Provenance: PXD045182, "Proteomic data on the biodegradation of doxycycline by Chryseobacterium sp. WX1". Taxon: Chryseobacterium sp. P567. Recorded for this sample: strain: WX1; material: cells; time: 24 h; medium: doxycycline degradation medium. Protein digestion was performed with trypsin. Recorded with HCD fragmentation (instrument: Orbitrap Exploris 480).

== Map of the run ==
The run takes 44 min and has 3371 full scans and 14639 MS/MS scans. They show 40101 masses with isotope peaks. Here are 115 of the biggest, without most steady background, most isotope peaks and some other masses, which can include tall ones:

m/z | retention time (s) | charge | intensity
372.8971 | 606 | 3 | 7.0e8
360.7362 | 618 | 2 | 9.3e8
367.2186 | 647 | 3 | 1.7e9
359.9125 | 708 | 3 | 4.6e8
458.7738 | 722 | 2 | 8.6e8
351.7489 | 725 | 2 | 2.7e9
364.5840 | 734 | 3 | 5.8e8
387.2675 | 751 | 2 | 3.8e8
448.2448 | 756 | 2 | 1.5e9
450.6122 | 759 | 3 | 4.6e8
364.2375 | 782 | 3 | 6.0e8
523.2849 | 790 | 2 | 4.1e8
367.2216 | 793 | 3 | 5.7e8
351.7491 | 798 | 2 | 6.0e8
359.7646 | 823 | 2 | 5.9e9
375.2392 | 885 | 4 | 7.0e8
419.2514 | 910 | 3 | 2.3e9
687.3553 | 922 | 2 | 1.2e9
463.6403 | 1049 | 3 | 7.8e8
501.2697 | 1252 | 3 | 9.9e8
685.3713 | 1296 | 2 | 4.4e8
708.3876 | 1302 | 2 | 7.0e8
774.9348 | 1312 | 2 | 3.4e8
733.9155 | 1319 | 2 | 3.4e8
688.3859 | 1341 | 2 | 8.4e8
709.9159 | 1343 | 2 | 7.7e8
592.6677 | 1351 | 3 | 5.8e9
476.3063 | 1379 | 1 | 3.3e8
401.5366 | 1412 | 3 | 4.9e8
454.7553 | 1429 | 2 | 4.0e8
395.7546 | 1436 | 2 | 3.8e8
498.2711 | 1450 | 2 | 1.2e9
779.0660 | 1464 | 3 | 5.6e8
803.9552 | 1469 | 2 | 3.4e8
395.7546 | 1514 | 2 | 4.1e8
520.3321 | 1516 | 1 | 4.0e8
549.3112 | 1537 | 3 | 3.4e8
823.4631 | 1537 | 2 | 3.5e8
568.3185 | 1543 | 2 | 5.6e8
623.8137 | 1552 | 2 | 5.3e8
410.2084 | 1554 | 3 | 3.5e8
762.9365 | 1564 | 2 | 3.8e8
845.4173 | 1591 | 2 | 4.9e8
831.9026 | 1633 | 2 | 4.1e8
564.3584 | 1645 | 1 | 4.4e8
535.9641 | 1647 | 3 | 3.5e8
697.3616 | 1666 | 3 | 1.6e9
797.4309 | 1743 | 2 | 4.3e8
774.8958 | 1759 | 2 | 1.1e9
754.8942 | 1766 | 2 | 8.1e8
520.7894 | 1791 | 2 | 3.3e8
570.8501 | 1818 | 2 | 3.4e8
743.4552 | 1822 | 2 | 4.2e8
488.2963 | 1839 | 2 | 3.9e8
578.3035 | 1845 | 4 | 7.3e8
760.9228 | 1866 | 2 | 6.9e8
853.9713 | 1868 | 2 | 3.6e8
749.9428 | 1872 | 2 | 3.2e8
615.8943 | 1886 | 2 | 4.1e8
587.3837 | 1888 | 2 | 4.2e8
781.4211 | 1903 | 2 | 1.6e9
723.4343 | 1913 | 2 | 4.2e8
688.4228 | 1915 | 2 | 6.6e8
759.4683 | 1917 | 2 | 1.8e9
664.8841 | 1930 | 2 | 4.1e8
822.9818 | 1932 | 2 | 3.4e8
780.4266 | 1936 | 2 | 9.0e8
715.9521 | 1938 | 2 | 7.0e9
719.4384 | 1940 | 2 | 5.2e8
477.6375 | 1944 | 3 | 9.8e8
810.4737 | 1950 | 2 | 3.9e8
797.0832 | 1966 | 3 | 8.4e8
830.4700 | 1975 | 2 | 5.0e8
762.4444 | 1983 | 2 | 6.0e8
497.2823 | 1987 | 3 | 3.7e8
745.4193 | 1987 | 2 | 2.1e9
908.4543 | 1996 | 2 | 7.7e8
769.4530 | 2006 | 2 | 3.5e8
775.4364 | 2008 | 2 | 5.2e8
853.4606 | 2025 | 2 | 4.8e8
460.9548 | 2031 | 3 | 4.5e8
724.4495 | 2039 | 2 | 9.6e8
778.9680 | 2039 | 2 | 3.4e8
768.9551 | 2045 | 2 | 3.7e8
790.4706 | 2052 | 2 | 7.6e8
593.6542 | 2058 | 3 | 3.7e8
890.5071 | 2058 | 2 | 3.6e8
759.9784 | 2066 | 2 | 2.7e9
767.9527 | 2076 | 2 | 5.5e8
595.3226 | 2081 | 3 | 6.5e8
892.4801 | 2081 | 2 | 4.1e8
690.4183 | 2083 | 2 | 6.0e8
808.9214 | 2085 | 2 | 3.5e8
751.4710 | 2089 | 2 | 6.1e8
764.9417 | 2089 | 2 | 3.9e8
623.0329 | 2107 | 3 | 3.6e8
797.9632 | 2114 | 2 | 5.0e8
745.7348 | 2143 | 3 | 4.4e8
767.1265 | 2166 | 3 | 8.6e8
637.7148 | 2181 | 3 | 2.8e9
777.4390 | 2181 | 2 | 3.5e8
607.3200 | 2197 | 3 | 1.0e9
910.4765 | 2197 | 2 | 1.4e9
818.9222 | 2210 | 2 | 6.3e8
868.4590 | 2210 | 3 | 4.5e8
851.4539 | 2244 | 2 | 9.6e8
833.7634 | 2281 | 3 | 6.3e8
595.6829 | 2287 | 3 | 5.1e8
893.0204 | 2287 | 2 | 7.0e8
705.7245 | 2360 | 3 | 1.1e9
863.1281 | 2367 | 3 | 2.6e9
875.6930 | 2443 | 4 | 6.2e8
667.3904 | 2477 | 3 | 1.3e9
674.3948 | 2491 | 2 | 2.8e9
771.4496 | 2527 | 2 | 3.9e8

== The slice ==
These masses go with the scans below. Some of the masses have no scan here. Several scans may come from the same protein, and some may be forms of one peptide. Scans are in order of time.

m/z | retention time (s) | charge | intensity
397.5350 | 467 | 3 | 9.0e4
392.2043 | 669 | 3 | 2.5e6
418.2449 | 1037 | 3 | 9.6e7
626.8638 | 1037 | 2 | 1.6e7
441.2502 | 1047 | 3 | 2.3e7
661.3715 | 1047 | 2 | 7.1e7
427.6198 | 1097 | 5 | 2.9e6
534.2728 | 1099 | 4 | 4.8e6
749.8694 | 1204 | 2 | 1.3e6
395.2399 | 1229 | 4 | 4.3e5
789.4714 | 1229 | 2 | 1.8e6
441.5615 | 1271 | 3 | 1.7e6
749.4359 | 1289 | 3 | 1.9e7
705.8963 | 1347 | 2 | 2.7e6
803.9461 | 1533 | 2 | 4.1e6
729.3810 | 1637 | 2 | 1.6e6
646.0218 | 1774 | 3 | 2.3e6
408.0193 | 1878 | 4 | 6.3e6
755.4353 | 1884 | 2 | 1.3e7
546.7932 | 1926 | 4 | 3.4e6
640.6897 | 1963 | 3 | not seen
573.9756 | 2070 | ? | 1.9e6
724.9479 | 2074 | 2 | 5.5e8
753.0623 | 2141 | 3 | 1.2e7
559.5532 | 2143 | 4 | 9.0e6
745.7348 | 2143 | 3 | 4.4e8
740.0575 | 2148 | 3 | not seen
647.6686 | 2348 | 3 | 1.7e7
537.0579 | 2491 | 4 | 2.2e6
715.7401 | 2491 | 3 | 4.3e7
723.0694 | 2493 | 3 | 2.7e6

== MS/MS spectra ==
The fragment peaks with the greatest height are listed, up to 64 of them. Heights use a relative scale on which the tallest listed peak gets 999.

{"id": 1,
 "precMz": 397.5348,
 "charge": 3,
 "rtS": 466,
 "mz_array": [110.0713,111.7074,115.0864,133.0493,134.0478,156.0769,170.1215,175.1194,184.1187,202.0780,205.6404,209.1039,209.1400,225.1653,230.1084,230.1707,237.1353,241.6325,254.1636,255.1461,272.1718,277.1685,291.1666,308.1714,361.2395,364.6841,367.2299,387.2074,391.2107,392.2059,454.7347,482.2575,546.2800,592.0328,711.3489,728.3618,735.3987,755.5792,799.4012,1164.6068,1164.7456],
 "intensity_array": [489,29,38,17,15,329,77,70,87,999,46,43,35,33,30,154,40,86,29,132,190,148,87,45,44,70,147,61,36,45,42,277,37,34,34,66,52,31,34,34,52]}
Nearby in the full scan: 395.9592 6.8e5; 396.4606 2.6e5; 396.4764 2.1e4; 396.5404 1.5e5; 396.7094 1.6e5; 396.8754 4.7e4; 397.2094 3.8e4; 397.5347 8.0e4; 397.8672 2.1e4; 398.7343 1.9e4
Fragment assignments:
y1 +H 156.0769
y2 +V 255.1461
y3 +H 392.2059
b1 +(+229.16)-H 367.2299
b1++ 184.1187
b2 +D 482.2575
b2++ 241.6325
b3++ +V 291.1666
b4 +M(+15.99) 728.3618
b4++ 364.6841
b5 +A 799.4012
y2-H2O 237.1353
y5-CH4SO 546.2800
b5-CH4SO 735.3987
int AH 209.1039
int AHV 308.1714
H immonium 110.0713
cleaved tag 230.1707
Best candidate: (+229.16)-HDVM(+15.99)AHVH
Estimated confidence: secure, 99%

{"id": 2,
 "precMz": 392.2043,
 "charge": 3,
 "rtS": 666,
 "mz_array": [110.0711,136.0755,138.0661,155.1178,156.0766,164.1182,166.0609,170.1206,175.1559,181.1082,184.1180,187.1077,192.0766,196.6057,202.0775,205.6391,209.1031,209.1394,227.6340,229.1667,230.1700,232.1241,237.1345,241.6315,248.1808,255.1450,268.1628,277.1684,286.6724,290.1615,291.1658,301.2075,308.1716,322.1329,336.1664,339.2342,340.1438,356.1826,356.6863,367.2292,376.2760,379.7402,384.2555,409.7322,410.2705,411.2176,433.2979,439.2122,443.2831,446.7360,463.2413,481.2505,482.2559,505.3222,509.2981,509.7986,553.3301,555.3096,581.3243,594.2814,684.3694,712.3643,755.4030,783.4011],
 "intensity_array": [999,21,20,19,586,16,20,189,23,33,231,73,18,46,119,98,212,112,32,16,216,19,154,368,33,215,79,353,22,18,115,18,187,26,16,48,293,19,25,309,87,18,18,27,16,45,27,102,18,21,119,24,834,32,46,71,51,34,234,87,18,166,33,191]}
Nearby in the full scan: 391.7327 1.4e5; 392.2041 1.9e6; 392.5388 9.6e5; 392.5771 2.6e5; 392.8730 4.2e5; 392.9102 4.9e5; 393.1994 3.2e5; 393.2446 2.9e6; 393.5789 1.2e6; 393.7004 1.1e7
Against scan 1, this peptide measures about 15.99 Da lighter. Recurring here: scan 1's b1, b1++, b2, b2++, b3++, y1 and y2. Moved by the same mass, divided by the ion's charge: that scan's b4 to 712.3643, b4++ to 356.6863, b5 to 783.4011.
Fragment assignments:
y1 +H 156.0766
y2 +V 255.1450
y3++ +H 196.6057
y4 +A 463.2413
y4++ 232.1241
y5 +M 594.2814
b1 +(+229.16)-H 367.2292
b1++ 184.1180
b2 +D 482.2559
b2++ 241.6315
b3 +V 581.3243
b3++ 291.1658
b4 +M 712.3643
b4++ 356.6863
b5 +A 783.4011
y1-H2O 138.0661
y2-H2O 237.1345
a1 339.2342
a3 553.3301
a4 684.3694
a5 755.4030
int AH-CO 181.1082
int AH 209.1031
int AHV 308.1716
int MAH 340.1438
int VMAH 439.2122
H immonium 110.0711
cleaved tag 230.1700
Best candidate: (+229.16)-HDVMAHVH
Estimated confidence: secure, 99%

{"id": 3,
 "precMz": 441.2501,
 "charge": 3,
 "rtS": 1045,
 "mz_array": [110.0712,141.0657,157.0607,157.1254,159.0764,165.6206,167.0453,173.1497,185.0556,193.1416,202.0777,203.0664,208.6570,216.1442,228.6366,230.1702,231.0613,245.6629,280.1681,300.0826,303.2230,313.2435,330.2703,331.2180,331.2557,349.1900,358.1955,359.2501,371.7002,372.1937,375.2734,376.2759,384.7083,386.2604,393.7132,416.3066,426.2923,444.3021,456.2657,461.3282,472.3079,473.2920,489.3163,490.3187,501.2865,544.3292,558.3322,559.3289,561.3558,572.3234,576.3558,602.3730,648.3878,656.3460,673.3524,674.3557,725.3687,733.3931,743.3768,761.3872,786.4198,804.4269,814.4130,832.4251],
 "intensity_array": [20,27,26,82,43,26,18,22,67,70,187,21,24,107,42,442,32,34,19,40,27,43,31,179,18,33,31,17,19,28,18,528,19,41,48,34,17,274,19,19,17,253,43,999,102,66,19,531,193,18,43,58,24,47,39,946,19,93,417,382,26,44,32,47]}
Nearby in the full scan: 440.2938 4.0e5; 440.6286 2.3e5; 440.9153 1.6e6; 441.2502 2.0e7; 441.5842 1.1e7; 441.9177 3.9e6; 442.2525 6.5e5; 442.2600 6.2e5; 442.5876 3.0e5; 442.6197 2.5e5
Fragment assignments:
y1 +K(+229.16) 376.2759
y2 +N 490.3187
y2++ 245.6629
y3 +A 561.3558
y4 +S 648.3878
b1 +(+229.16)-T 331.2180
b2 +L 444.3021
b3 +D 559.3289
b4 +D 674.3557
b5 +S 761.3872
b6 +A 832.4251
y1-NH3 359.2501
y2-H2O 472.3079
y2-NH3 473.2920
y3-NH3 544.3292
b2-H2O 426.2923
b4-H2O 656.3460
b5-H2O 743.3768
b6-H2O 814.4130
a1 303.2230
a2 416.3066
a5 733.3931
a6 804.4269
int SA-H2O 141.0657
int SA 159.0764
int DS-H2O 185.0556
int DS 203.0664
int DD 231.0613
cleaved tag 230.1702
Best candidate: (+229.16)-TLDDSANK(+229.16)
Estimated confidence: secure, 99%

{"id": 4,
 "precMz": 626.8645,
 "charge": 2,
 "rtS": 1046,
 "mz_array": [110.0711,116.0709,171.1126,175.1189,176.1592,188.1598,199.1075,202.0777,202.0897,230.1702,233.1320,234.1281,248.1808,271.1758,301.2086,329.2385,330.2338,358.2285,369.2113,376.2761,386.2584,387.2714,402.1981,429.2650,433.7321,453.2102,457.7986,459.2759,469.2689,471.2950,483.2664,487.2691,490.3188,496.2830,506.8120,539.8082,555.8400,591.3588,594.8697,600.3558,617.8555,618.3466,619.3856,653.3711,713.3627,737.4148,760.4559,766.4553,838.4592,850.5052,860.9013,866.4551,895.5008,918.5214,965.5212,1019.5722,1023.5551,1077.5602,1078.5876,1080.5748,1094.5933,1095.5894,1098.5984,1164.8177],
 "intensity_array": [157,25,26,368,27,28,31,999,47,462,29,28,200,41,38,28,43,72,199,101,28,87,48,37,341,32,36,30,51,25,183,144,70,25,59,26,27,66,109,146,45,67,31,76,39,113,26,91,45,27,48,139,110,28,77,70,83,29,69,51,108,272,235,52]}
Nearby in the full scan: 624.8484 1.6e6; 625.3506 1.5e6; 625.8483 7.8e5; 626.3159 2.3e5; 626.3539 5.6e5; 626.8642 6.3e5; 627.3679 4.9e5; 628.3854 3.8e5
Fragment assignments:
y1 +R 175.1189
y3 +VI 387.2714
y5 +HE 653.3711
y6 +I 766.4553
y7 +E 895.5008
b1 +(+229.16)-Q 358.2285
b2 +E 487.2691
b3 +I 600.3558
b4 +H 737.4148
b4++ 369.2113
b5 +E 866.4551
b5++ 433.7321
b6 +V 965.5212
b6++ 483.2664
b7++ +I 539.8082
y2-NH3 271.1758
a1 330.2338
a2 459.2759
a5 838.4592
prec-H2O++ 617.8555
prec-NH3++ 618.3466
H immonium 110.0711
cleaved tag 230.1702
Best candidate: (+229.16)-QEIHEVIR
Estimated confidence: secure, 99%

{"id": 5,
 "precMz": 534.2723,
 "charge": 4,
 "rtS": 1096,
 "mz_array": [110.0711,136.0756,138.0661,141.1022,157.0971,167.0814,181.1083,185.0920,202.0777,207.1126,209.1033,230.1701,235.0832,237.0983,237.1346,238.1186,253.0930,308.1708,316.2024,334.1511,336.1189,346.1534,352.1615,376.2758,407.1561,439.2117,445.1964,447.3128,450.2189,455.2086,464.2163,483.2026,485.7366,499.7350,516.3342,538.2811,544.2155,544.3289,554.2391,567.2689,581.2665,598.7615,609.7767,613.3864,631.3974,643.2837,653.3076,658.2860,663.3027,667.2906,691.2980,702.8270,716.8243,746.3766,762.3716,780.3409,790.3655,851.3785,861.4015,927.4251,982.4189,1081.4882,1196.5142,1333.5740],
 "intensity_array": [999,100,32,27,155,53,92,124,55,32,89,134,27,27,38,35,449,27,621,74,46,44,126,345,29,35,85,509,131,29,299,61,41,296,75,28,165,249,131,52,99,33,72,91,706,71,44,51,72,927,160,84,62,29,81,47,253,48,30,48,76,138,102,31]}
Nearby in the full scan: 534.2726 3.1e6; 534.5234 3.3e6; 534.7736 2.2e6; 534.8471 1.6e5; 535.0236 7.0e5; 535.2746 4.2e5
Fragment assignments:
y1 +K(+229.16) 376.2758
y2 +A 447.3128
y4 +PS 631.3974
y4++ 316.2024
b2 +HD 253.0930
b3 +V 352.1615
b4 +M 483.2026
b5 +A 554.2391
b6 +H 691.2980
b6++ 346.1534
b7 +V 790.3655
b8 +H 927.4251
b8++ 464.2163
b9++ +A 499.7350
b10++ +Y 581.2665
b11++ +G 609.7767
b12 +D 1333.5740
b12++ 667.2906
b12+++ 445.1964
b13++ +V 716.8243
y3-H2O 516.3342
y4-H2O 613.3864
b2-H2O 235.0832
b3-H2O 334.1511
b8-H2O++ 455.2086
b12-H2O++ 658.2860
a6 663.3027
a7 762.3716
int PS-CO 157.0971
int PS-H2O 167.0814
int AH-CO 181.1083
int PS 185.0920
int AH 209.1033
int HV 237.1346
int AHV 308.1708
int YGD 336.1189
int AYGD 407.1561
int VMAH 439.2117
H immonium 110.0711
Y immonium 136.0756
cleaved tag 230.1701
Best candidate: HDVMAHVHAYGDVAPSAK(+229.16)
Estimated confidence: secure, 99%

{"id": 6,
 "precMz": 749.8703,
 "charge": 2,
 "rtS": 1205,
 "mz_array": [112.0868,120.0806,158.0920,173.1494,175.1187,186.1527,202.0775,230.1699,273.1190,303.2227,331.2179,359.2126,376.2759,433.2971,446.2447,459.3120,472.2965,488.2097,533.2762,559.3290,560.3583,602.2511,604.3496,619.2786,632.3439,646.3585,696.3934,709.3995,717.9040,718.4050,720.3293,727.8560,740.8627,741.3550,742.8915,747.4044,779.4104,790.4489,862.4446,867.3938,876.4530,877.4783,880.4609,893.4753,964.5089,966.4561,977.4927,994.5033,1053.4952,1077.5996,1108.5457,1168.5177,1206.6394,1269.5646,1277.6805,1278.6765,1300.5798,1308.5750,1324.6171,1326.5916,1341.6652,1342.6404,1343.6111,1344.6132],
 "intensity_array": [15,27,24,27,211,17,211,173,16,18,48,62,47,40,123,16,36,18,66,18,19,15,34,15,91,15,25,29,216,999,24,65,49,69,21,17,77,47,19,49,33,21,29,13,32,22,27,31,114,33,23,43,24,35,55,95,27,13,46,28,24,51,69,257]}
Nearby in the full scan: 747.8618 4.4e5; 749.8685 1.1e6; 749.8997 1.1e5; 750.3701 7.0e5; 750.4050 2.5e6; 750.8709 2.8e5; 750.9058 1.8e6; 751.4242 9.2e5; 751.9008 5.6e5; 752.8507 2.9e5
Fragment assignments:
y1 +R 175.1187
y5 619.2786
y6 +T 720.3293
y7 +F 867.3938
y8 +V 966.4561
y9 +S 1053.4952
y10 +D 1168.5177
b1 +(+229.16)-T 331.2179
b2 +D 446.2447
b3 +S 533.2762
b4 +V 632.3439
b5 +F 779.4104
b6 +T 880.4609
b7 +N 994.5033
b8 +N 1108.5457
b10 +TD 1324.6171
y1-NH3 158.0920
y2-NH3 273.1190
y4-NH3 488.2097
y5-NH3 602.2511
b6-H2O 862.4446
a1 303.2227
a4 604.3496
prec-H2O++ 740.8627
prec-NH3++ 741.3550
R-NH3 immonium 112.0868
F immonium 120.0806
cleaved tag 230.1699
Best candidate: (+229.16)-TDSVFTNNTDR
Estimated confidence: secure, 99%

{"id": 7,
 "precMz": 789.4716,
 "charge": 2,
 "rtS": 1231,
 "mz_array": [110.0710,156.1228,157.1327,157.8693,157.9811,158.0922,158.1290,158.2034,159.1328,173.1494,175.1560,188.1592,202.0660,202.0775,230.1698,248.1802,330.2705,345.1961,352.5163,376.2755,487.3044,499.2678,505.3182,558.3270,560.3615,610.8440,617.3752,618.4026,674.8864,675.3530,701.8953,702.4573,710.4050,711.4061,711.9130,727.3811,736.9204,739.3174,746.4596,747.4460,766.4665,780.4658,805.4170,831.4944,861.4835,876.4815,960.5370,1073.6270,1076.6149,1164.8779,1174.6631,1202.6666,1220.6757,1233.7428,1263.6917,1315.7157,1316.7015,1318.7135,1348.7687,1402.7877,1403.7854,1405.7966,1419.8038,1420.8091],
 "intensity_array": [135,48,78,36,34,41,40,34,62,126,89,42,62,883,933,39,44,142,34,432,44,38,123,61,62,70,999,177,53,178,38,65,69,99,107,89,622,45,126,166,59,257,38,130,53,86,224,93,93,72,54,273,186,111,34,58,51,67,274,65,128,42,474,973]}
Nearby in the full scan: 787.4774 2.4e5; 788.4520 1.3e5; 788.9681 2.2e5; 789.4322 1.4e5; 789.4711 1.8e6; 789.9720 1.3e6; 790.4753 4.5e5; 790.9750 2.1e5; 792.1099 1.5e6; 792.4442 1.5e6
Fragment assignments:
y1 +K(+229.16) 376.2755
y2 +E 505.3182
y3 +L 618.4026
y4 +E 747.4460
y5 +E 876.4815
y6 +K(+229.16) 1233.7428
y6++ 617.3752
b1 +(+229.16)-D 345.1961
b2 +K(+229.16) 702.4573
b3 +E 831.4944
b4 +E 960.5370
b5 +L 1073.6270
b6 +E 1202.6666
y2-H2O 487.3044
prec-H2O++ 780.4658
cleaved tag 230.1698
Best candidate: (+229.16)-DK(+229.16)EELEK(+229.16)
Estimated confidence: secure, 99%

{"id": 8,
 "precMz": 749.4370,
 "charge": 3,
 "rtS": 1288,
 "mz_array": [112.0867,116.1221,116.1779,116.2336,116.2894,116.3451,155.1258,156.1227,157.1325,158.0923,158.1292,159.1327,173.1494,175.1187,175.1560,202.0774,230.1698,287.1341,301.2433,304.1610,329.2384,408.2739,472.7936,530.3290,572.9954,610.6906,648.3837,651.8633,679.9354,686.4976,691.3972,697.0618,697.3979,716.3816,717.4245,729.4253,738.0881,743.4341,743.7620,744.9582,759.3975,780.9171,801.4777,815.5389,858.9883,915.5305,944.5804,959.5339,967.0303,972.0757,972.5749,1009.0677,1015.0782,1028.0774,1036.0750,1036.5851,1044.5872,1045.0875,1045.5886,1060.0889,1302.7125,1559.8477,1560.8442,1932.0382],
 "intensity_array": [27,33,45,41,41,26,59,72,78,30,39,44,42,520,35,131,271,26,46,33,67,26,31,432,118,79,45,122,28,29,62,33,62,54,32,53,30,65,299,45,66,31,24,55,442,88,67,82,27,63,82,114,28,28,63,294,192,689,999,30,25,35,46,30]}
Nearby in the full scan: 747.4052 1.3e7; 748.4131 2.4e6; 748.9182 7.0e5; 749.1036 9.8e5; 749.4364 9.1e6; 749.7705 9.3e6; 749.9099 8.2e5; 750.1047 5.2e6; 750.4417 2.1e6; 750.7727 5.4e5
Fragment assignments:
y1 +R 175.1187
y2 +E 304.1610
y4 +LI 530.3290
y6 +ND 759.3975
y9 +GK(+229.16)E 1302.7125
y9++ 651.8633
y10++ +E 716.3816
y12++ +K(+229.16)E 959.5339
b1 +(+229.16)-V 329.2384
b2 +K(+229.16) 686.4976
b3 +E 815.5389
b3++ 408.2739
b4 +E 944.5804
b4++ 472.7936
b6++ +GK(+229.16) 679.9354
b8++ +EN 801.4777
b9++ +D 858.9883
b10++ +L 915.5305
b11++ +I 972.0757
b12++ +E 1036.5851
y1-NH3 158.0923
y2-NH3 287.1341
b12-NH3++ 1028.0774
a1 301.2433
prec-H2O+++ 743.4341
prec-NH3+++ 743.7620
R-NH3 immonium 112.0867
cleaved tag 230.1698
b11++ M+1 972.5749
Best candidate: (+229.16)-VK(+229.16)EEGK(+229.16)ENDLIER
Estimated confidence: secure, 99%

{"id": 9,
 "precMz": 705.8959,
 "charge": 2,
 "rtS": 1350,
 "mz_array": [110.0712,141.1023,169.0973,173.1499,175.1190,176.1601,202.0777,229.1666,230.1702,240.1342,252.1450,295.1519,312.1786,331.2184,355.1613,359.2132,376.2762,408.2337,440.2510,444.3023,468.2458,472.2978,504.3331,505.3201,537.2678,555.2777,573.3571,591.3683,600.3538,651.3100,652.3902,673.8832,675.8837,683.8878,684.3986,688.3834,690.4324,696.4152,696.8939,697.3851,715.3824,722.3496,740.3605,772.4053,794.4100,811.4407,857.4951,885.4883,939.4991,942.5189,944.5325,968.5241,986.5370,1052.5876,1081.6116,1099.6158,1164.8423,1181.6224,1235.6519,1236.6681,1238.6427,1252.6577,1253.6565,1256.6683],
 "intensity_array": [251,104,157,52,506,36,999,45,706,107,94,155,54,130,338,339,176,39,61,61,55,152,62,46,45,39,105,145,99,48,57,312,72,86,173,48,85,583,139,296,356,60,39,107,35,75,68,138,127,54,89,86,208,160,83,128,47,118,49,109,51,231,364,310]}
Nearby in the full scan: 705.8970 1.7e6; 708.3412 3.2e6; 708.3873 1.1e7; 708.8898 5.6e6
Fragment assignments:
y1 +R 175.1190
y2 +H 312.1786
y6 696.4152
y7 +D 811.4407
y8 +Q 939.4991
y9 +I 1052.5876
b1 +(+229.16)-E 359.2132
b2 +I 472.2978
b3 +Q 600.3538
b4 +D 715.3824
b5 +G 772.4053
b6 +I 885.4883
b7 +T 986.5370
b8 +L 1099.6158
b9 +H 1236.6681
y2-NH3 295.1519
y3-NH3 408.2337
y7-NH3 794.4100
b7-H2O 968.5241
b8-H2O 1081.6116
a1 331.2184
a2 444.3023
a6 857.4951
prec-H2O++ 696.8939
prec-NH3++ 697.3851
H immonium 110.0712
cleaved tag 230.1702
Best candidate: (+229.16)-EIQDGITLHR
Estimated confidence: secure, 99%

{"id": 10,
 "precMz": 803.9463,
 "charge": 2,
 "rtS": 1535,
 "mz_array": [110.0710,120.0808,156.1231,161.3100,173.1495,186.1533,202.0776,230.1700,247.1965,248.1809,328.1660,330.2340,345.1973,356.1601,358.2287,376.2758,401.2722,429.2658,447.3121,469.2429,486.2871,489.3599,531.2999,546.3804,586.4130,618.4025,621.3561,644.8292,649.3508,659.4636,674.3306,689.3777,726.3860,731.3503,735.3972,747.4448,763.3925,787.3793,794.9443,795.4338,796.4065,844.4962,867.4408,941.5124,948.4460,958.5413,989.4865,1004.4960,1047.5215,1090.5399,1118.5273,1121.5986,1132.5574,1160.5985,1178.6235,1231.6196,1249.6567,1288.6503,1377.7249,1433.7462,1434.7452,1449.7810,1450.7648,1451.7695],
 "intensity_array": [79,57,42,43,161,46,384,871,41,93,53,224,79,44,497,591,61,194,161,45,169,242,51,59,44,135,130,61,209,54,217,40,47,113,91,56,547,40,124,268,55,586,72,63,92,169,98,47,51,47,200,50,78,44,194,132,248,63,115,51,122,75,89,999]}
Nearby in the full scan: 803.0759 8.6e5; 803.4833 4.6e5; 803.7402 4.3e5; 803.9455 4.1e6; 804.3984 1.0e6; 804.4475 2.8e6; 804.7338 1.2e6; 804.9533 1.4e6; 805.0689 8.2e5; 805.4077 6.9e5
Fragment assignments:
y1 +K(+229.16) 376.2758
y2 +L 489.3599
y3 +E 618.4025
y4 +E 747.4448
y5 +P 844.4962
y6 +N 958.5413
y7 +Y 1121.5986
y8 +G 1178.6235
y9 +A 1249.6567
b1 +(+229.16)-Q 358.2287
b2 +A 429.2658
b3 +G 486.2871
b4 +Y 649.3508
b5 +N 763.3925
b7 +PE 989.4865
b8 +E 1118.5273
b9 +L 1231.6196
y6-NH3 941.5124
a1 330.2340
a2 401.2722
a4 621.3561
a5 735.3972
a8 1090.5399
prec-H2O++ 794.9443
prec-NH3++ 795.4338
cleaved tag 230.1700
Best candidate: (+229.16)-QAGYNPEELK(+229.16)
Estimated confidence: secure, 99%

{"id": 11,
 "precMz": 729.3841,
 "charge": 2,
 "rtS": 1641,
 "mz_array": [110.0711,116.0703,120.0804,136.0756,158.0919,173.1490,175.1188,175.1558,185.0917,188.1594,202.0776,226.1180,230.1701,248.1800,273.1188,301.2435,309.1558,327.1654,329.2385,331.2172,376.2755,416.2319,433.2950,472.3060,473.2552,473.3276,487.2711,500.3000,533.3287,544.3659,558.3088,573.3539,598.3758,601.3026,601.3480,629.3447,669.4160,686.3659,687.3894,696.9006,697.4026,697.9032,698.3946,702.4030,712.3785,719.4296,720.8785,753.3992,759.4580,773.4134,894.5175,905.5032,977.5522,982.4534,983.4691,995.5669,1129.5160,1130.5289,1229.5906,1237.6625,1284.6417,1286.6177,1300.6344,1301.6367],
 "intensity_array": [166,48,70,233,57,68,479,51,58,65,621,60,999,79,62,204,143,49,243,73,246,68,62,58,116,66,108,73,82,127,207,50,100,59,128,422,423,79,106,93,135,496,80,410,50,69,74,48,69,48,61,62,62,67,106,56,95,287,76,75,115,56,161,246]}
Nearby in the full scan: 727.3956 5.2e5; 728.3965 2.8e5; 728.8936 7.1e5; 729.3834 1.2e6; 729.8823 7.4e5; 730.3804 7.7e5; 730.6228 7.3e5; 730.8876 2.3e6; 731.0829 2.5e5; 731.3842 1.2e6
Fragment assignments:
y1 +R 175.1188
y9 982.4534
y10 +F 1129.5160
b1 +(+229.16)-V 329.2385
b3 +FG 533.3287
b5 +VS 719.4296
y1-NH3 158.0919
y2-NH3 273.1188
a1 301.2435
F immonium 120.0804
Y immonium 136.0756
cleaved tag 230.1701
Best candidate: (+229.16)-VFGVSGQTYDR
Estimated confidence: secure, 98%

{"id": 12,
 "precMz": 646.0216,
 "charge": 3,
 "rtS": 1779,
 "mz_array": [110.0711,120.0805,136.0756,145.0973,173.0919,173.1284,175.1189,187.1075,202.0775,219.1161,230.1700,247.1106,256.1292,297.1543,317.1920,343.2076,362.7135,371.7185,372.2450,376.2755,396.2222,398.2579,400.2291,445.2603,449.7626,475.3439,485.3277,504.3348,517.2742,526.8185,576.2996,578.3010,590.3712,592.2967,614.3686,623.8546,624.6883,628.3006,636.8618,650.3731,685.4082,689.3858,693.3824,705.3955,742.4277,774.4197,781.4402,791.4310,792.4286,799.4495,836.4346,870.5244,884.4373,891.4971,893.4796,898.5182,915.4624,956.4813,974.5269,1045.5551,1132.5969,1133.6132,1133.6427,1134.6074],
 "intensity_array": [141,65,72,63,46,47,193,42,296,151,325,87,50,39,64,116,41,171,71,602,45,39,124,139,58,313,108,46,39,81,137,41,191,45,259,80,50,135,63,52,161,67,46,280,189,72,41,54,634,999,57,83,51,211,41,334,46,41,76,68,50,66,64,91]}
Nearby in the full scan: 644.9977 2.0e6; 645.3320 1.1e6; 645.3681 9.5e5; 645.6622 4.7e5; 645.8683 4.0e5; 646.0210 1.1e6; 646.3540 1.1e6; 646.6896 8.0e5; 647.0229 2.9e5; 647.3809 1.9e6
Fragment assignments:
y1 +K(+229.16) 376.2755
y2 +V 475.3439
y3 +D 590.3712
y4 +D 705.3955
y5 +S 792.4286
y6 +V 891.4971
b2 +(+229.16)-AA 372.2450
b3 +L 485.3277
b4 +E 614.3686
b5 +A 685.4082
b6 +G 742.4277
b7 +G 799.4495
b8 +V 898.5182
b9 +M(+15.99) 1045.5551
y5-H2O 774.4197
b7-H2O 781.4402
a8 870.5244
prec-CH4SO+++ 624.6883
int VS 187.1075
int VM(+15.99)-CO 219.1161
int VM(+15.99) 247.1106
cleaved tag 230.1700
Best candidate: (+229.16)-AALEAGGVM(+15.99)VSDDVK(+229.16)
Estimated confidence: secure, 99%

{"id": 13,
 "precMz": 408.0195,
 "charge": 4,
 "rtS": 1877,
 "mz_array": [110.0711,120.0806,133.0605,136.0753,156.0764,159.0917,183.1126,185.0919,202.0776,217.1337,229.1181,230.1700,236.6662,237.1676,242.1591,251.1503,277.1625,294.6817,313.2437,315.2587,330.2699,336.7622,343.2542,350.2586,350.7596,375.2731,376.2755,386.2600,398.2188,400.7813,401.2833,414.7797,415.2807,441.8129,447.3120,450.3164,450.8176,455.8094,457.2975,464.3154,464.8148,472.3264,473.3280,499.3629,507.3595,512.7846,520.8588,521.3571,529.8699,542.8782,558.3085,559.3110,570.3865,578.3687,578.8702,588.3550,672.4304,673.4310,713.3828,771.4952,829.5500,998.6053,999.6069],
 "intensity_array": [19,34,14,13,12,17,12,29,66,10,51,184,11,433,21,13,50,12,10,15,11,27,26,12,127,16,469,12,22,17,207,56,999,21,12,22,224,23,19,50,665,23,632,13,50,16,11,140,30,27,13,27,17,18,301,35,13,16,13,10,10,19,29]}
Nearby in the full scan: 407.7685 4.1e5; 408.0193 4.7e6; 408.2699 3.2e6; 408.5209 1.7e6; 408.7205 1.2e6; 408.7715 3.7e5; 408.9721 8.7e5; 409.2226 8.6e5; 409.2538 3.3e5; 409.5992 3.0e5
Fragment assignments:
y1 +K(+229.16) 376.2755
y2 +P 473.3280
y2++ 237.1676
y3 +D 588.3550
y3++ 294.6817
b1 +(+229.16)-L 343.2542
b2++ +K(+229.16) 350.7596
b3 +E 829.5500
b3++ 415.2807
b4++ +V 464.8148
b5++ +L 521.3571
b6++ +D 578.8702
b4-H2O++ 455.8094
a1 315.2587
int EV 229.1181
cleaved tag 230.1700
Best candidate: (+229.16)-LK(+229.16)EVLDPK(+229.16)
Estimated confidence: secure, 99%

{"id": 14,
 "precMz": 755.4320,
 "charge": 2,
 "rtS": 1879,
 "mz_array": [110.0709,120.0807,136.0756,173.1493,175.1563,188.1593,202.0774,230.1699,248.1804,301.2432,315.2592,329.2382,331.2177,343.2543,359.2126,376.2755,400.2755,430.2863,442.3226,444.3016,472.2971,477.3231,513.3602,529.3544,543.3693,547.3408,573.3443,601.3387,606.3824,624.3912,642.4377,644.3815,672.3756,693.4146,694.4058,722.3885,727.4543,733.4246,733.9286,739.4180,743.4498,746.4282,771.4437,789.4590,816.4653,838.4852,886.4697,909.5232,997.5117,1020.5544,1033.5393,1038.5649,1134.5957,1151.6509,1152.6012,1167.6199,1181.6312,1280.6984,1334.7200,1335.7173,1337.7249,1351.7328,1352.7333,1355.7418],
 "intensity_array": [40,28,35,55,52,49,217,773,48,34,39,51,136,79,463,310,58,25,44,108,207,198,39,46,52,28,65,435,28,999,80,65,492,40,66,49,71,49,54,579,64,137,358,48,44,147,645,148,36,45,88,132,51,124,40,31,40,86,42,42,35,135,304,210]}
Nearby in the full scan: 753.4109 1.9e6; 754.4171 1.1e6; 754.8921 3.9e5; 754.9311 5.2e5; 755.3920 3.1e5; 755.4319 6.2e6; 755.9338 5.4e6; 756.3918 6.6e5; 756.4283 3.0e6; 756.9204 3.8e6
Fragment assignments:
y1 +K(+229.16) 376.2755
y3 +GN 547.3408
y4 +F 694.4058
y7 +TSD 997.5117
y9 +AL 1181.6312
b1 +(+229.16)-V 329.2382
b2 +A 400.2755
b3 +L 513.3602
b6 +TSD 816.4653
b8 +FG 1020.5544
b9 +N 1134.5957
a1 301.2432
prec-H2O++ 746.4282
F immonium 120.0807
cleaved tag 230.1699
Best candidate: (+229.16)-VALTSDFGNK(+229.16)
Estimated confidence: probable, 90%

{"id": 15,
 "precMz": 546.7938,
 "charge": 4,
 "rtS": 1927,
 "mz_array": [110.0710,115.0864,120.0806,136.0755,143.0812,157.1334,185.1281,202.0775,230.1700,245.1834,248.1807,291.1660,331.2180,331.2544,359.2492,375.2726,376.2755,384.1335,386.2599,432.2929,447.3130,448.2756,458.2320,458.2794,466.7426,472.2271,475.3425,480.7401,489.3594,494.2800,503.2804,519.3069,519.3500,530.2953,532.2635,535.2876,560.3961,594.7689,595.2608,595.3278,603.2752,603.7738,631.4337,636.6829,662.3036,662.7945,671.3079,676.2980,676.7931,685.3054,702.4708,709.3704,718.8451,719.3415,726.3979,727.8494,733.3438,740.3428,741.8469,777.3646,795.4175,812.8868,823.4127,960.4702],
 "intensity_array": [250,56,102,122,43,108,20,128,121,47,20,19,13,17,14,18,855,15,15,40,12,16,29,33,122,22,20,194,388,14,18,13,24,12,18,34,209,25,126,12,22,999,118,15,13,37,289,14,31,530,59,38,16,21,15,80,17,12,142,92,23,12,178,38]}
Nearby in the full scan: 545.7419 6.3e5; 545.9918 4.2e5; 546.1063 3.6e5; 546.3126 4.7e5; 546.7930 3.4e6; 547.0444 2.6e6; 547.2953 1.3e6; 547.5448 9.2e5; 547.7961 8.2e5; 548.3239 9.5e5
Fragment assignments:
y1 +K(+229.16) 376.2755
y2 +I 489.3594
y2++ 245.1834
y3 +A 560.3961
y4 +A 631.4337
y5 +A 702.4708
y12++ 795.4175
b1 +(+229.16)-T 331.2180
b2 +Y 494.2800
b3 +T 595.3278
b4 +N 709.3704
b5 +N 823.4127
b6 +H 960.4702
b6++ 480.7401
b8++ +MD 603.7738
b9++ +Y 685.3054
b10++ +I 741.8469
b11++ +A 777.3646
b12++ +A 812.8868
y1-NH3 359.2492
b6-NH3++ 472.2271
b8-H2O++ 594.7689
b8-NH3++ 595.2608
b9-H2O++ 676.2980
b9-NH3++ 676.7931
int AA-CO 115.0864
int AA 143.0812
int IA-CO 157.1334
int IA 185.1281
int HMD 384.1335
H immonium 110.0710
Y immonium 136.0755
cleaved tag 230.1700
Best candidate: (+229.16)-TYTNNHMDYIAAAIK(+229.16)
Estimated confidence: secure, 99%

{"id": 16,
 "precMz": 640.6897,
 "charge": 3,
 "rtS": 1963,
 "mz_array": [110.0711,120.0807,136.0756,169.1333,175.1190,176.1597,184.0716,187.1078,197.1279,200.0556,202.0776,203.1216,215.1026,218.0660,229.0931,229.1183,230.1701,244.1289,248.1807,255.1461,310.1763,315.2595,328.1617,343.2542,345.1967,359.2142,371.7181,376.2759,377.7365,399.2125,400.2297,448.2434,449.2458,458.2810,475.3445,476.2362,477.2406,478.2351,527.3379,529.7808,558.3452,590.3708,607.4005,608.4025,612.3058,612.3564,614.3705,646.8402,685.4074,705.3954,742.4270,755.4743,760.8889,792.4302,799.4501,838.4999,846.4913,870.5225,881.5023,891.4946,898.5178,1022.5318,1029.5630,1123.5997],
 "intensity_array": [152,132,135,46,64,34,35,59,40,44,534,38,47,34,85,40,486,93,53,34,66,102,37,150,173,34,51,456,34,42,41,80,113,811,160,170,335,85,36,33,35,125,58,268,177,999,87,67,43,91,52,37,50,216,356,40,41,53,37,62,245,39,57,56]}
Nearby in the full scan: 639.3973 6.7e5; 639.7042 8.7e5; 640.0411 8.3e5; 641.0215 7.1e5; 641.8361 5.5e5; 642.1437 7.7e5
Relative to scan 12, this peptide measures about 16.00 Da lighter. Shared peaks include that scan's b7, b8, y1, y2, y3, y4, y5 and y6. Shifted by that mass: scan 12's b9 to 1029.5630.
Fragment assignments:
y1 +K(+229.16) 376.2759
y2 +V 475.3445
y3 +D 590.3708
y4 +D 705.3954
y5 +S 792.4302
y6 +V 891.4946
y7 +M 1022.5318
b4 614.3705
b5 +A 685.4074
b6 +G 742.4270
b7 +G 799.4501
b8 +V 898.5178
b9 +M 1029.5630
a8 870.5225
cleaved tag 230.1701
Best candidate: (+229.16)-AALEAGGVMVSDDVK(+229.16)
Estimated confidence: secure, 99%

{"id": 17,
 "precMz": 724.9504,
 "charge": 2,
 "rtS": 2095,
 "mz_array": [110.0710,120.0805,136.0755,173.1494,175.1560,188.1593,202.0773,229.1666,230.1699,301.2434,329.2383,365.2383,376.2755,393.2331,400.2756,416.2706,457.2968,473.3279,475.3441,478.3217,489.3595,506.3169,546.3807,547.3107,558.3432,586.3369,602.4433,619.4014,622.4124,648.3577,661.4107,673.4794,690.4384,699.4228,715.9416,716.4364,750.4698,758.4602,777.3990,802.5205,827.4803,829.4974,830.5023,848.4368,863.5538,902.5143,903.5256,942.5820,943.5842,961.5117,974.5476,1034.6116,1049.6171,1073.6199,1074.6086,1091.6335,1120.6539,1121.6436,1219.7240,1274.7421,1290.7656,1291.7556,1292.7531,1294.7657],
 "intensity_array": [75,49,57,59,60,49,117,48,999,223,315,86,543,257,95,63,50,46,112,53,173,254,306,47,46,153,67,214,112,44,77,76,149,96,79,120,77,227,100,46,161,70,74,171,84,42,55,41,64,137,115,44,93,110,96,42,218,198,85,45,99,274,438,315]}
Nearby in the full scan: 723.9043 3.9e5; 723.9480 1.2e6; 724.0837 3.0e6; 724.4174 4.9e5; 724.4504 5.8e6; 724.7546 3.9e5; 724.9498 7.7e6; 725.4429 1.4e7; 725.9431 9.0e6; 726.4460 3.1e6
Fragment assignments:
y1 +K(+229.16) 376.2755
y2 +V 475.3441
y3 +F 622.4124
y4 +Q 750.4698
y5 +L 863.5538
y7 +GE 1049.6171
y8 +A 1120.6539
b1 +(+229.16)-V 329.2383
b2 +A 400.2756
b3 +G 457.2968
b4 +E 586.3369
b5 +L 699.4228
b6 +Q 827.4803
b7 +F 974.5476
b8 +V 1073.6199
a1 301.2434
a4 558.3432
prec-H2O++ 715.9416
prec-NH3++ 716.4364
F immonium 120.0805
cleaved tag 230.1699
Best candidate: (+229.16)-VAGELQFVK(+229.16)
Estimated confidence: secure, 99%
Likely co-fragmented peptide: (+229.16)-VSMTEAILK(+229.16)/2 at m/z 725.44, with b2 416.2706, y2 489.3595, b3 547.3107, y3 602.4433, b4 648.3577, y4 673.4794, b5 777.3990, y5 802.5205, b6 848.4368, y7 1034.6116, b8 1074.6086, y8 1121.6436

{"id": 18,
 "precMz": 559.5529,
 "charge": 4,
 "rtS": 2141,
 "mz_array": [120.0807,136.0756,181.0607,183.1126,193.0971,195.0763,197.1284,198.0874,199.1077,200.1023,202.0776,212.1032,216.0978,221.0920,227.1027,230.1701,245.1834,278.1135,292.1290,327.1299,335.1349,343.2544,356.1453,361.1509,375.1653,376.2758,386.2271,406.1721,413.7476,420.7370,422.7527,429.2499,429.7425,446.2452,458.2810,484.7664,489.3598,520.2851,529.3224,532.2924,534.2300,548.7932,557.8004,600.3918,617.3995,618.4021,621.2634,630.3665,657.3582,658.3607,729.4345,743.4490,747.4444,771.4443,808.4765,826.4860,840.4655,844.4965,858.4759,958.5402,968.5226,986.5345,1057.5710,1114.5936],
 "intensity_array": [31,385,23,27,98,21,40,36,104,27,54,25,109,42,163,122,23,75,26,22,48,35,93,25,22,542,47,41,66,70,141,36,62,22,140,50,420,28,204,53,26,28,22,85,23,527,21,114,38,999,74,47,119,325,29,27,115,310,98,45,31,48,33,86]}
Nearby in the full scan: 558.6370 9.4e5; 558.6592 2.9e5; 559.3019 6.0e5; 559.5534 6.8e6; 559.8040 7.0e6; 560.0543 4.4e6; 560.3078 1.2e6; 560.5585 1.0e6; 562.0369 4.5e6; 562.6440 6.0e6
Relative to scan 10, the neutral mass is about 628.30 Da heavier. Recurring here: scan 10's y1, y2, y3, y4, y5 and y6. Shifted by that mass: scan 10's b1 to 986.5345 (b7 here), b2 to 1057.5710 (b8 here), b3 to 1114.5936 (b9 here).
Fragment assignments:
y1 +K(+229.16) 376.2758
y2 +L 489.3598
y2++ 245.1834
y3 +E 618.4021
y4 +E 747.4444
y5 +P 844.4965
y5++ 422.7527
y6 +N 958.5402
b1 +(+229.16)-L 343.2544
b2 +D 458.2810
b3 +A 529.3224
b4 +E 658.3607
b5 +L 771.4443
b6 +S 858.4759
b7 +Q 986.5345
b8 +A 1057.5710
b9 +G 1114.5936
y3-H2O 600.3918
y4-H2O 729.4345
y5-H2O 826.4860
y5-H2O++ 413.7476
b6-H2O 840.4655
b7-H2O 968.5226
a4 630.3665
a5 743.4490
int GY-CO 193.0971
int SQ-H2O 198.0874
int PE-CO 199.1077
int QA 200.1023
int NP 212.1032
int SQ 216.0978
int GY 221.0920
int PE 227.1027
int YN 278.1135
int AGY 292.1290
int GYN 335.1349
int PEE 356.1453
int YNP 375.1653
int AGYN 406.1721
Y immonium 136.0756
cleaved tag 230.1701
Best candidate: (+229.16)-LDAELSQAGYNPEELK(+229.16)
Estimated confidence: secure, 99%

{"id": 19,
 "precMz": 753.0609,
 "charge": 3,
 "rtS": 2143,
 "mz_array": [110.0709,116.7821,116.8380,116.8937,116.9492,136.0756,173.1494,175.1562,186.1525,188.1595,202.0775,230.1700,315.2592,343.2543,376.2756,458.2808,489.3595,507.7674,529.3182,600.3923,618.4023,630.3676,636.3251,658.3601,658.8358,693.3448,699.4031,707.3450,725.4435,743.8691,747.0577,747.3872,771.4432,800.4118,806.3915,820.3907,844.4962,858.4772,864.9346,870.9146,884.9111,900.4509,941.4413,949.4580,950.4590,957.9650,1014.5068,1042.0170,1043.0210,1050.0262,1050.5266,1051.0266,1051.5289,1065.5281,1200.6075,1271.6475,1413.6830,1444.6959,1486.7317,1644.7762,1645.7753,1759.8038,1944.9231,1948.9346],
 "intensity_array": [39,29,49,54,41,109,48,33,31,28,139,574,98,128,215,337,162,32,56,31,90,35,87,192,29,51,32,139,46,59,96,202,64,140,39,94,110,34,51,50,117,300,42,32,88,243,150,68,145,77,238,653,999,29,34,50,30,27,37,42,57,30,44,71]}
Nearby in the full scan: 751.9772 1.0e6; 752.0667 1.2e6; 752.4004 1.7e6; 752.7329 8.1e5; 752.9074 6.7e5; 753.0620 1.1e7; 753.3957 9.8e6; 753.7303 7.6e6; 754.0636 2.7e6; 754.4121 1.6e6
Fragment assignments: no assignments
Best candidate: unknown

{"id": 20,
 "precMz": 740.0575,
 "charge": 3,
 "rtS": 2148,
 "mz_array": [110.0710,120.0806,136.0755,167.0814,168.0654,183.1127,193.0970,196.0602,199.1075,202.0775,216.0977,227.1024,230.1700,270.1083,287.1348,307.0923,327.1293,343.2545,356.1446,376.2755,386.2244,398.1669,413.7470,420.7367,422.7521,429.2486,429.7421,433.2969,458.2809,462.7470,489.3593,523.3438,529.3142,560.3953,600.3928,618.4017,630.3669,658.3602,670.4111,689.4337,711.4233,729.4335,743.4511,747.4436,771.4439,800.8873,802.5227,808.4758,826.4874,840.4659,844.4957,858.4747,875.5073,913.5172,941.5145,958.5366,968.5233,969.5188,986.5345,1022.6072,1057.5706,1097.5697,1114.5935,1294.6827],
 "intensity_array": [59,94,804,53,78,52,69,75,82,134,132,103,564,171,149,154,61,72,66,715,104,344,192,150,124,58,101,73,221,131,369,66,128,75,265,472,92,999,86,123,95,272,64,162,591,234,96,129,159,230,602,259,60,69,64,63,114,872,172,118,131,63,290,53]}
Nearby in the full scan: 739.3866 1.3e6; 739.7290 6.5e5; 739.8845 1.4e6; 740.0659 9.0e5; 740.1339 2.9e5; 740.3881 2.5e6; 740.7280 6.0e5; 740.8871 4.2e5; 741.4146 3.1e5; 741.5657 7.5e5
Against scan 18, this peptide measures about 17.03 Da lighter. Shared peaks include that scan's b8, b9, y1, y2, y3, y4, y5 and y5++. Shifted by that mass: that scan's y6 to 941.5145.
Fragment assignments:
y1 +K(+229.16) 376.2755
y2 +L 489.3593
y3 +E 618.4017
y4 +E 747.4436
y5 +P 844.4957
y5++ 422.7521
y6 +N(-17.03) 941.5145
b1 +(+229.16)-L 343.2545
b2 +D 458.2809
b3 +A 529.3142
b4 +E 658.3602
b5 +L 771.4439
b6 +S 858.4747
b7 +Q 986.5345
b8 +A 1057.5706
b9 +G 1114.5935
y3-H2O 600.3928
y4-H2O 729.4335
y5-H2O 826.4874
y5-H2O++ 413.7470
y6-NH3++ 462.7470
b6-H2O 840.4659
b7-H2O 968.5233
b9-NH3 1097.5697
a4 630.3669
a5 743.4511
a7 958.5366
int PE-CO 199.1075
int SQ 216.0977
int PE 227.1024
int SQA 287.1348
int PEE 356.1446
Y immonium 136.0755
cleaved tag 230.1700
Best candidate: (+229.16)-LDAELSQAGYN(-17.03)PEELK(+229.16)
Estimated confidence: favoured, 65%

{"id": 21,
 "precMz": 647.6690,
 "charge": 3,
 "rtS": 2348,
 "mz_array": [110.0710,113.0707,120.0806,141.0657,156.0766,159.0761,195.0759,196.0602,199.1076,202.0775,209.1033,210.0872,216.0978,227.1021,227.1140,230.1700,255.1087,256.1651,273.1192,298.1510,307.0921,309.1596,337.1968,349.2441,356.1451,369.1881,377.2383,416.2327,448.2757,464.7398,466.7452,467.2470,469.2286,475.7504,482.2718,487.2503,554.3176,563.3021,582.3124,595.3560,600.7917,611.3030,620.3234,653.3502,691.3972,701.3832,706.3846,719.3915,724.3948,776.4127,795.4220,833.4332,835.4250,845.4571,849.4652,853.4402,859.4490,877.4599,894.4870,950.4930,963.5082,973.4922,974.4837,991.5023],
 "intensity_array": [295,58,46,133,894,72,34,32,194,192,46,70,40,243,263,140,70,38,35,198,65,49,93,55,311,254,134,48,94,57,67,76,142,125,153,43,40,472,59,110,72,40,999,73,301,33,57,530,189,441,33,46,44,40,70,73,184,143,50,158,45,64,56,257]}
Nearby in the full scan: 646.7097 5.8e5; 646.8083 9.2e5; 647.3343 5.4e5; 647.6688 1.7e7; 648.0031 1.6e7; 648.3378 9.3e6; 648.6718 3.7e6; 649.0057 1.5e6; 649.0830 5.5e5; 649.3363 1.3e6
Fragment assignments:
y1 +H 156.0766
y2 +A 227.1140
y3 +A 298.1510
y4 +A 369.1881
y5 +L 482.2718
y6 +L 595.3560
y7 +E 724.3948
y8 +E 853.4402
y9 +P 950.4930
y9++ 475.7504
b1 +(+229.16)-F 377.2383
b2 +A 448.2757
b3 +D 563.3021
b4 +G 620.3234
b5 +V 719.3915
b6 +G 776.4127
b7 +T 877.4599
b8 +N 991.5023
y2-H2O 209.1033
y7-H2O 706.3846
y8-H2O 835.4250
y9-H2O++ 466.7452
b5-H2O 701.3832
b7-H2O 859.4490
b8-H2O 973.4922
b8-NH3 974.4837
a1 349.2441
a5 691.3972
a7 849.4652
a8 963.5082
int GT-H2O 141.0657
int GT 159.0761
int PE-CO 199.1076
int TN 216.0978
int PE 227.1021
int GTN-H2O 255.1087
int LAA 256.1651
int GTN 273.1192
int PEE 356.1451
int PEEL 469.2286
int PEELL 582.3124
int PEELLA 653.3502
H immonium 110.0710
F immonium 120.0806
cleaved tag 230.1700
y9-H2O++ M+1 467.2470
Best candidate: (+229.16)-FADGVGTNPEELLAAAH
Estimated confidence: secure, 99%

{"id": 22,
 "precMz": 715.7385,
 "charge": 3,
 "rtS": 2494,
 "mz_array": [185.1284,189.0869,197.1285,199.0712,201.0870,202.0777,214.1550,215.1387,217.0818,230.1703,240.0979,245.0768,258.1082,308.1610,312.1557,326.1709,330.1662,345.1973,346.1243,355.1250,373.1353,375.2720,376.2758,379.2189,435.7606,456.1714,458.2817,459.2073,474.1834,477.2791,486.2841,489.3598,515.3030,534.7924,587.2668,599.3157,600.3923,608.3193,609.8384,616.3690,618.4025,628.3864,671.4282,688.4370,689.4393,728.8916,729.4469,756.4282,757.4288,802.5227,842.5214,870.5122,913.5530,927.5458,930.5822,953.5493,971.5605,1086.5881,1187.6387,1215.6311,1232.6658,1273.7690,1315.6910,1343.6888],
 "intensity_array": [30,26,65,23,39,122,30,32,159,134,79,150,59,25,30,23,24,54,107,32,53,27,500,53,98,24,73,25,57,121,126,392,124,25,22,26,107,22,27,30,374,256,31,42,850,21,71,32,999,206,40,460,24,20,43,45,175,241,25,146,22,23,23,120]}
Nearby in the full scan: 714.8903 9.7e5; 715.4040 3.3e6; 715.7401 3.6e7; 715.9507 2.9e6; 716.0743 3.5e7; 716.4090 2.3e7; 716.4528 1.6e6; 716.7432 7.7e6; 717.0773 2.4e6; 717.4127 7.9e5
Fragment assignments:
y1 +K(+229.16) 376.2758
y2 +L 489.3598
y3 +E 618.4025
y4 +A 689.4393
y5 +I 802.5227
y6 +Q 930.5822
b1 +(+229.16)-D 345.1973
b2 +L 458.2817
b3 +G 515.3030
b4 +L 628.3864
b5 +E 757.4288
b6 +I 870.5122
b7 +T 971.5605
b8 +D 1086.5881
b9 +E 1215.6311
b10 +Q 1343.6888
y3-H2O 600.3923
y4-H2O 671.4282
y6-NH3 913.5530
b7-H2O 953.5493
a6 842.5214
a9 1187.6387
a10 1315.6910
int IA 185.1284
int TD-CO 189.0869
int IT-H2O 197.1285
int TD-H2O 199.0712
int AE 201.0870
int IT 215.1387
int TD 217.0818
int EQ-H2O 240.0979
int DE 245.0768
int EQ 258.1082
int ITD-H2O 312.1557
int ITD 330.1662
int TDE 346.1243
int DEQ-H2O 355.1250
int DEQ 373.1353
int EITD 459.2073
int TDEQ 474.1834
cleaved tag 230.1703
Best candidate: (+229.16)-DLGLEITDEQIAELK(+229.16)
Estimated confidence: secure, 99%

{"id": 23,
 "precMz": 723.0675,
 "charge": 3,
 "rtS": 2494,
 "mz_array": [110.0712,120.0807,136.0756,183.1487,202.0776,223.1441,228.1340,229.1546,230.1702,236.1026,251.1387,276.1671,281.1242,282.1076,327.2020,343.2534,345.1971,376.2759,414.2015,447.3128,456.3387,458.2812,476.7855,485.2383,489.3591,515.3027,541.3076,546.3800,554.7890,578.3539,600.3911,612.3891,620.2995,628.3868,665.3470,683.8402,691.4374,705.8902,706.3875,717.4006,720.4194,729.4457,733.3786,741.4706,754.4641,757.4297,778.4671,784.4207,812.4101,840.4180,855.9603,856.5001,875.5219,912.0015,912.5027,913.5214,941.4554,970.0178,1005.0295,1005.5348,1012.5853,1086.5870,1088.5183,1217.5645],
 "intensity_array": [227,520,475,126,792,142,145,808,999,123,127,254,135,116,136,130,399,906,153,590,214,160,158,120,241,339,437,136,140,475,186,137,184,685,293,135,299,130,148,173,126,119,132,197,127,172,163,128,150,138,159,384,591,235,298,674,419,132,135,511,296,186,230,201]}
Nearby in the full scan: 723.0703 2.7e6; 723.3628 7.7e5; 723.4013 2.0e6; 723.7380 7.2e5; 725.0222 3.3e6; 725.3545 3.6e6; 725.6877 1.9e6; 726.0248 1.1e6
Compared with scan 22, the neutral mass is about 21.99 Da heavier. Shared peaks include scan 22's b1, b2, b3, b4, b5, b8, y1 and y2.
Fragment assignments:
y1 +K(+229.16) 376.2759
y2 +L 489.3591
y7++ 541.3076
y10++ +ITD 705.8902
y14++ 912.0015
b1 +(+229.16)-D 345.1971
b2 +L 458.2812
b3 +G 515.3027
b4 +L 628.3868
b5 +E 757.4297
b8 +ITD 1086.5870
y3-H2O 600.3911
cleaved tag 230.1702
y10++ M+1 706.3875
y14++ M+1 912.5027
Best candidate: (+229.16)-DLGLEITDEQIAELK(+229.16), carrying a sodium ion in place of a proton (+21.982 Da) at an undetermined site
Estimated confidence: probable, 90%

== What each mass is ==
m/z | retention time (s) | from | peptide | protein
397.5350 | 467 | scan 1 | (+229.16)-HDVM(+15.99)AHVH | Adenylosuccinate lyase (A0A411DIM8)
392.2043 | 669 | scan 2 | (+229.16)-HDVMAHVH | Adenylosuccinate lyase (A0A411DIM8)
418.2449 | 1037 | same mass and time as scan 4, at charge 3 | (+229.16)-QEIHEVIR | Adenylosuccinate lyase (A0A411DIM8)
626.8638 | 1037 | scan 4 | (+229.16)-QEIHEVIR | Adenylosuccinate lyase (A0A411DIM8)
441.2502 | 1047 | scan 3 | (+229.16)-TLDDSANK(+229.16) | Adenylosuccinate lyase (A0A411DIM8)
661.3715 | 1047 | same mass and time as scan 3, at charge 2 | (+229.16)-TLDDSANK(+229.16) | Adenylosuccinate lyase (A0A411DIM8)
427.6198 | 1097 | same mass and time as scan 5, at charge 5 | HDVMAHVHAYGDVAPSAK(+229.16) | Adenylosuccinate lyase (A0A411DIM8)
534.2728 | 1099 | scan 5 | HDVMAHVHAYGDVAPSAK(+229.16) | Adenylosuccinate lyase (A0A411DIM8)
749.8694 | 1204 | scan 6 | (+229.16)-TDSVFTNNTDR | Polyisoprenoid-binding protein (A0A411DPE3)
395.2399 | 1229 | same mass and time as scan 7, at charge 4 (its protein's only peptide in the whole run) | (+229.16)-DK(+229.16)EELEK(+229.16) | DUF1049 domain-containing protein (A0A411DP25) (rests on one peptide)
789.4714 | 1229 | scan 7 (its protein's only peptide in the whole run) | (+229.16)-DK(+229.16)EELEK(+229.16) | DUF1049 domain-containing protein (A0A411DP25) (rests on one peptide)
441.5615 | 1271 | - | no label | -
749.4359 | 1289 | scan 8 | (+229.16)-VK(+229.16)EEGK(+229.16)ENDLIER | Adenylosuccinate lyase (A0A411DIM8)
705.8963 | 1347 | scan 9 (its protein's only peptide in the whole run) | (+229.16)-EIQDGITLHR | DUF479 domain-containing protein (A0A411DKE5) (rests on one peptide)
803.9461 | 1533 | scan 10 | (+229.16)-QAGYNPEELK(+229.16) | OsmC family peroxiredoxin (A0A411DRE4)
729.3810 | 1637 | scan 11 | (+229.16)-VFGVSGQTYDR | Adenylosuccinate lyase (A0A411DIM8)
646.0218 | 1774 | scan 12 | (+229.16)-AALEAGGVM(+15.99)VSDDVK(+229.16) | Polyisoprenoid-binding protein (A0A411DPE3)
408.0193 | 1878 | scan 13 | (+229.16)-LK(+229.16)EVLDPK(+229.16) | Adenylosuccinate lyase (A0A411DIM8)
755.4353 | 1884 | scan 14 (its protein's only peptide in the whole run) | (+229.16)-VALTSDFGNK(+229.16) | Lipoprotein (A0A411DP01) (rests on one peptide)
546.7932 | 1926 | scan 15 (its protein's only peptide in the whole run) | (+229.16)-TYTNNHMDYIAAAIK(+229.16) | Tryptophanase (A0A3G5YXF0) (rests on one peptide)
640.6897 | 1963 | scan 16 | (+229.16)-AALEAGGVMVSDDVK(+229.16) | Polyisoprenoid-binding protein (A0A411DPE3)
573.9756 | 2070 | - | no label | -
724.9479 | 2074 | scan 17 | (+229.16)-VAGELQFVK(+229.16) | Polyisoprenoid-binding protein (A0A411DPE3)
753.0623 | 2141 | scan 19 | no label | -
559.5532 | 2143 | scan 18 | (+229.16)-LDAELSQAGYNPEELK(+229.16) | OsmC family peroxiredoxin (A0A411DRE4)
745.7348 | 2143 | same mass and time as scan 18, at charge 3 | (+229.16)-LDAELSQAGYNPEELK(+229.16) | OsmC family peroxiredoxin (A0A411DRE4)
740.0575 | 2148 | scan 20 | (+229.16)-LDAELSQAGYN(-17.03)PEELK(+229.16) (uncertain) | OsmC family peroxiredoxin (A0A411DRE4), if the peptide is right
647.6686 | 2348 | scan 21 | (+229.16)-FADGVGTNPEELLAAAH | OsmC family peroxiredoxin (A0A411DRE4)
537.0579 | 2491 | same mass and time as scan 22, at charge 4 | (+229.16)-DLGLEITDEQIAELK(+229.16) | Adenylosuccinate lyase (A0A411DIM8)
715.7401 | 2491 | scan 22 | (+229.16)-DLGLEITDEQIAELK(+229.16) | Adenylosuccinate lyase (A0A411DIM8)
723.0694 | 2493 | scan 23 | (+229.16)-DLGLEITDEQIAELK(+229.16) and a sodium ion in place of a proton (+21.982 Da), position not fixed by the fragments | Adenylosuccinate lyase (A0A411DIM8)

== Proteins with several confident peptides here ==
- Scans 1, 2, 3, 4, 5, 8, 11, 13, 22 and 23: 8 peptides of Adenylosuccinate lyase (EU348_03110, A0A411DIM8, Chryseobacterium indologenes). These scans cover residues 43-57, 77-94, 226-236, 321-328, 388-395, 405-417 and 431-438 of its 475 residues.
- Scans 6, 12, 16 and 17: 3 peptides of Polyisoprenoid-binding protein (EU348_13905, A0A411DPE3, Chryseobacterium indologenes). These scans cover residues 55-65 and 145-168 of its 170 residues.
- Scans 10, 18 and 21: 3 peptides of OsmC family peroxiredoxin (EU348_17860, A0A411DRE4, Chryseobacterium indologenes). These scans cover residues 38-54 and 62-77 of its 139 residues. Scan 20 may belong here too.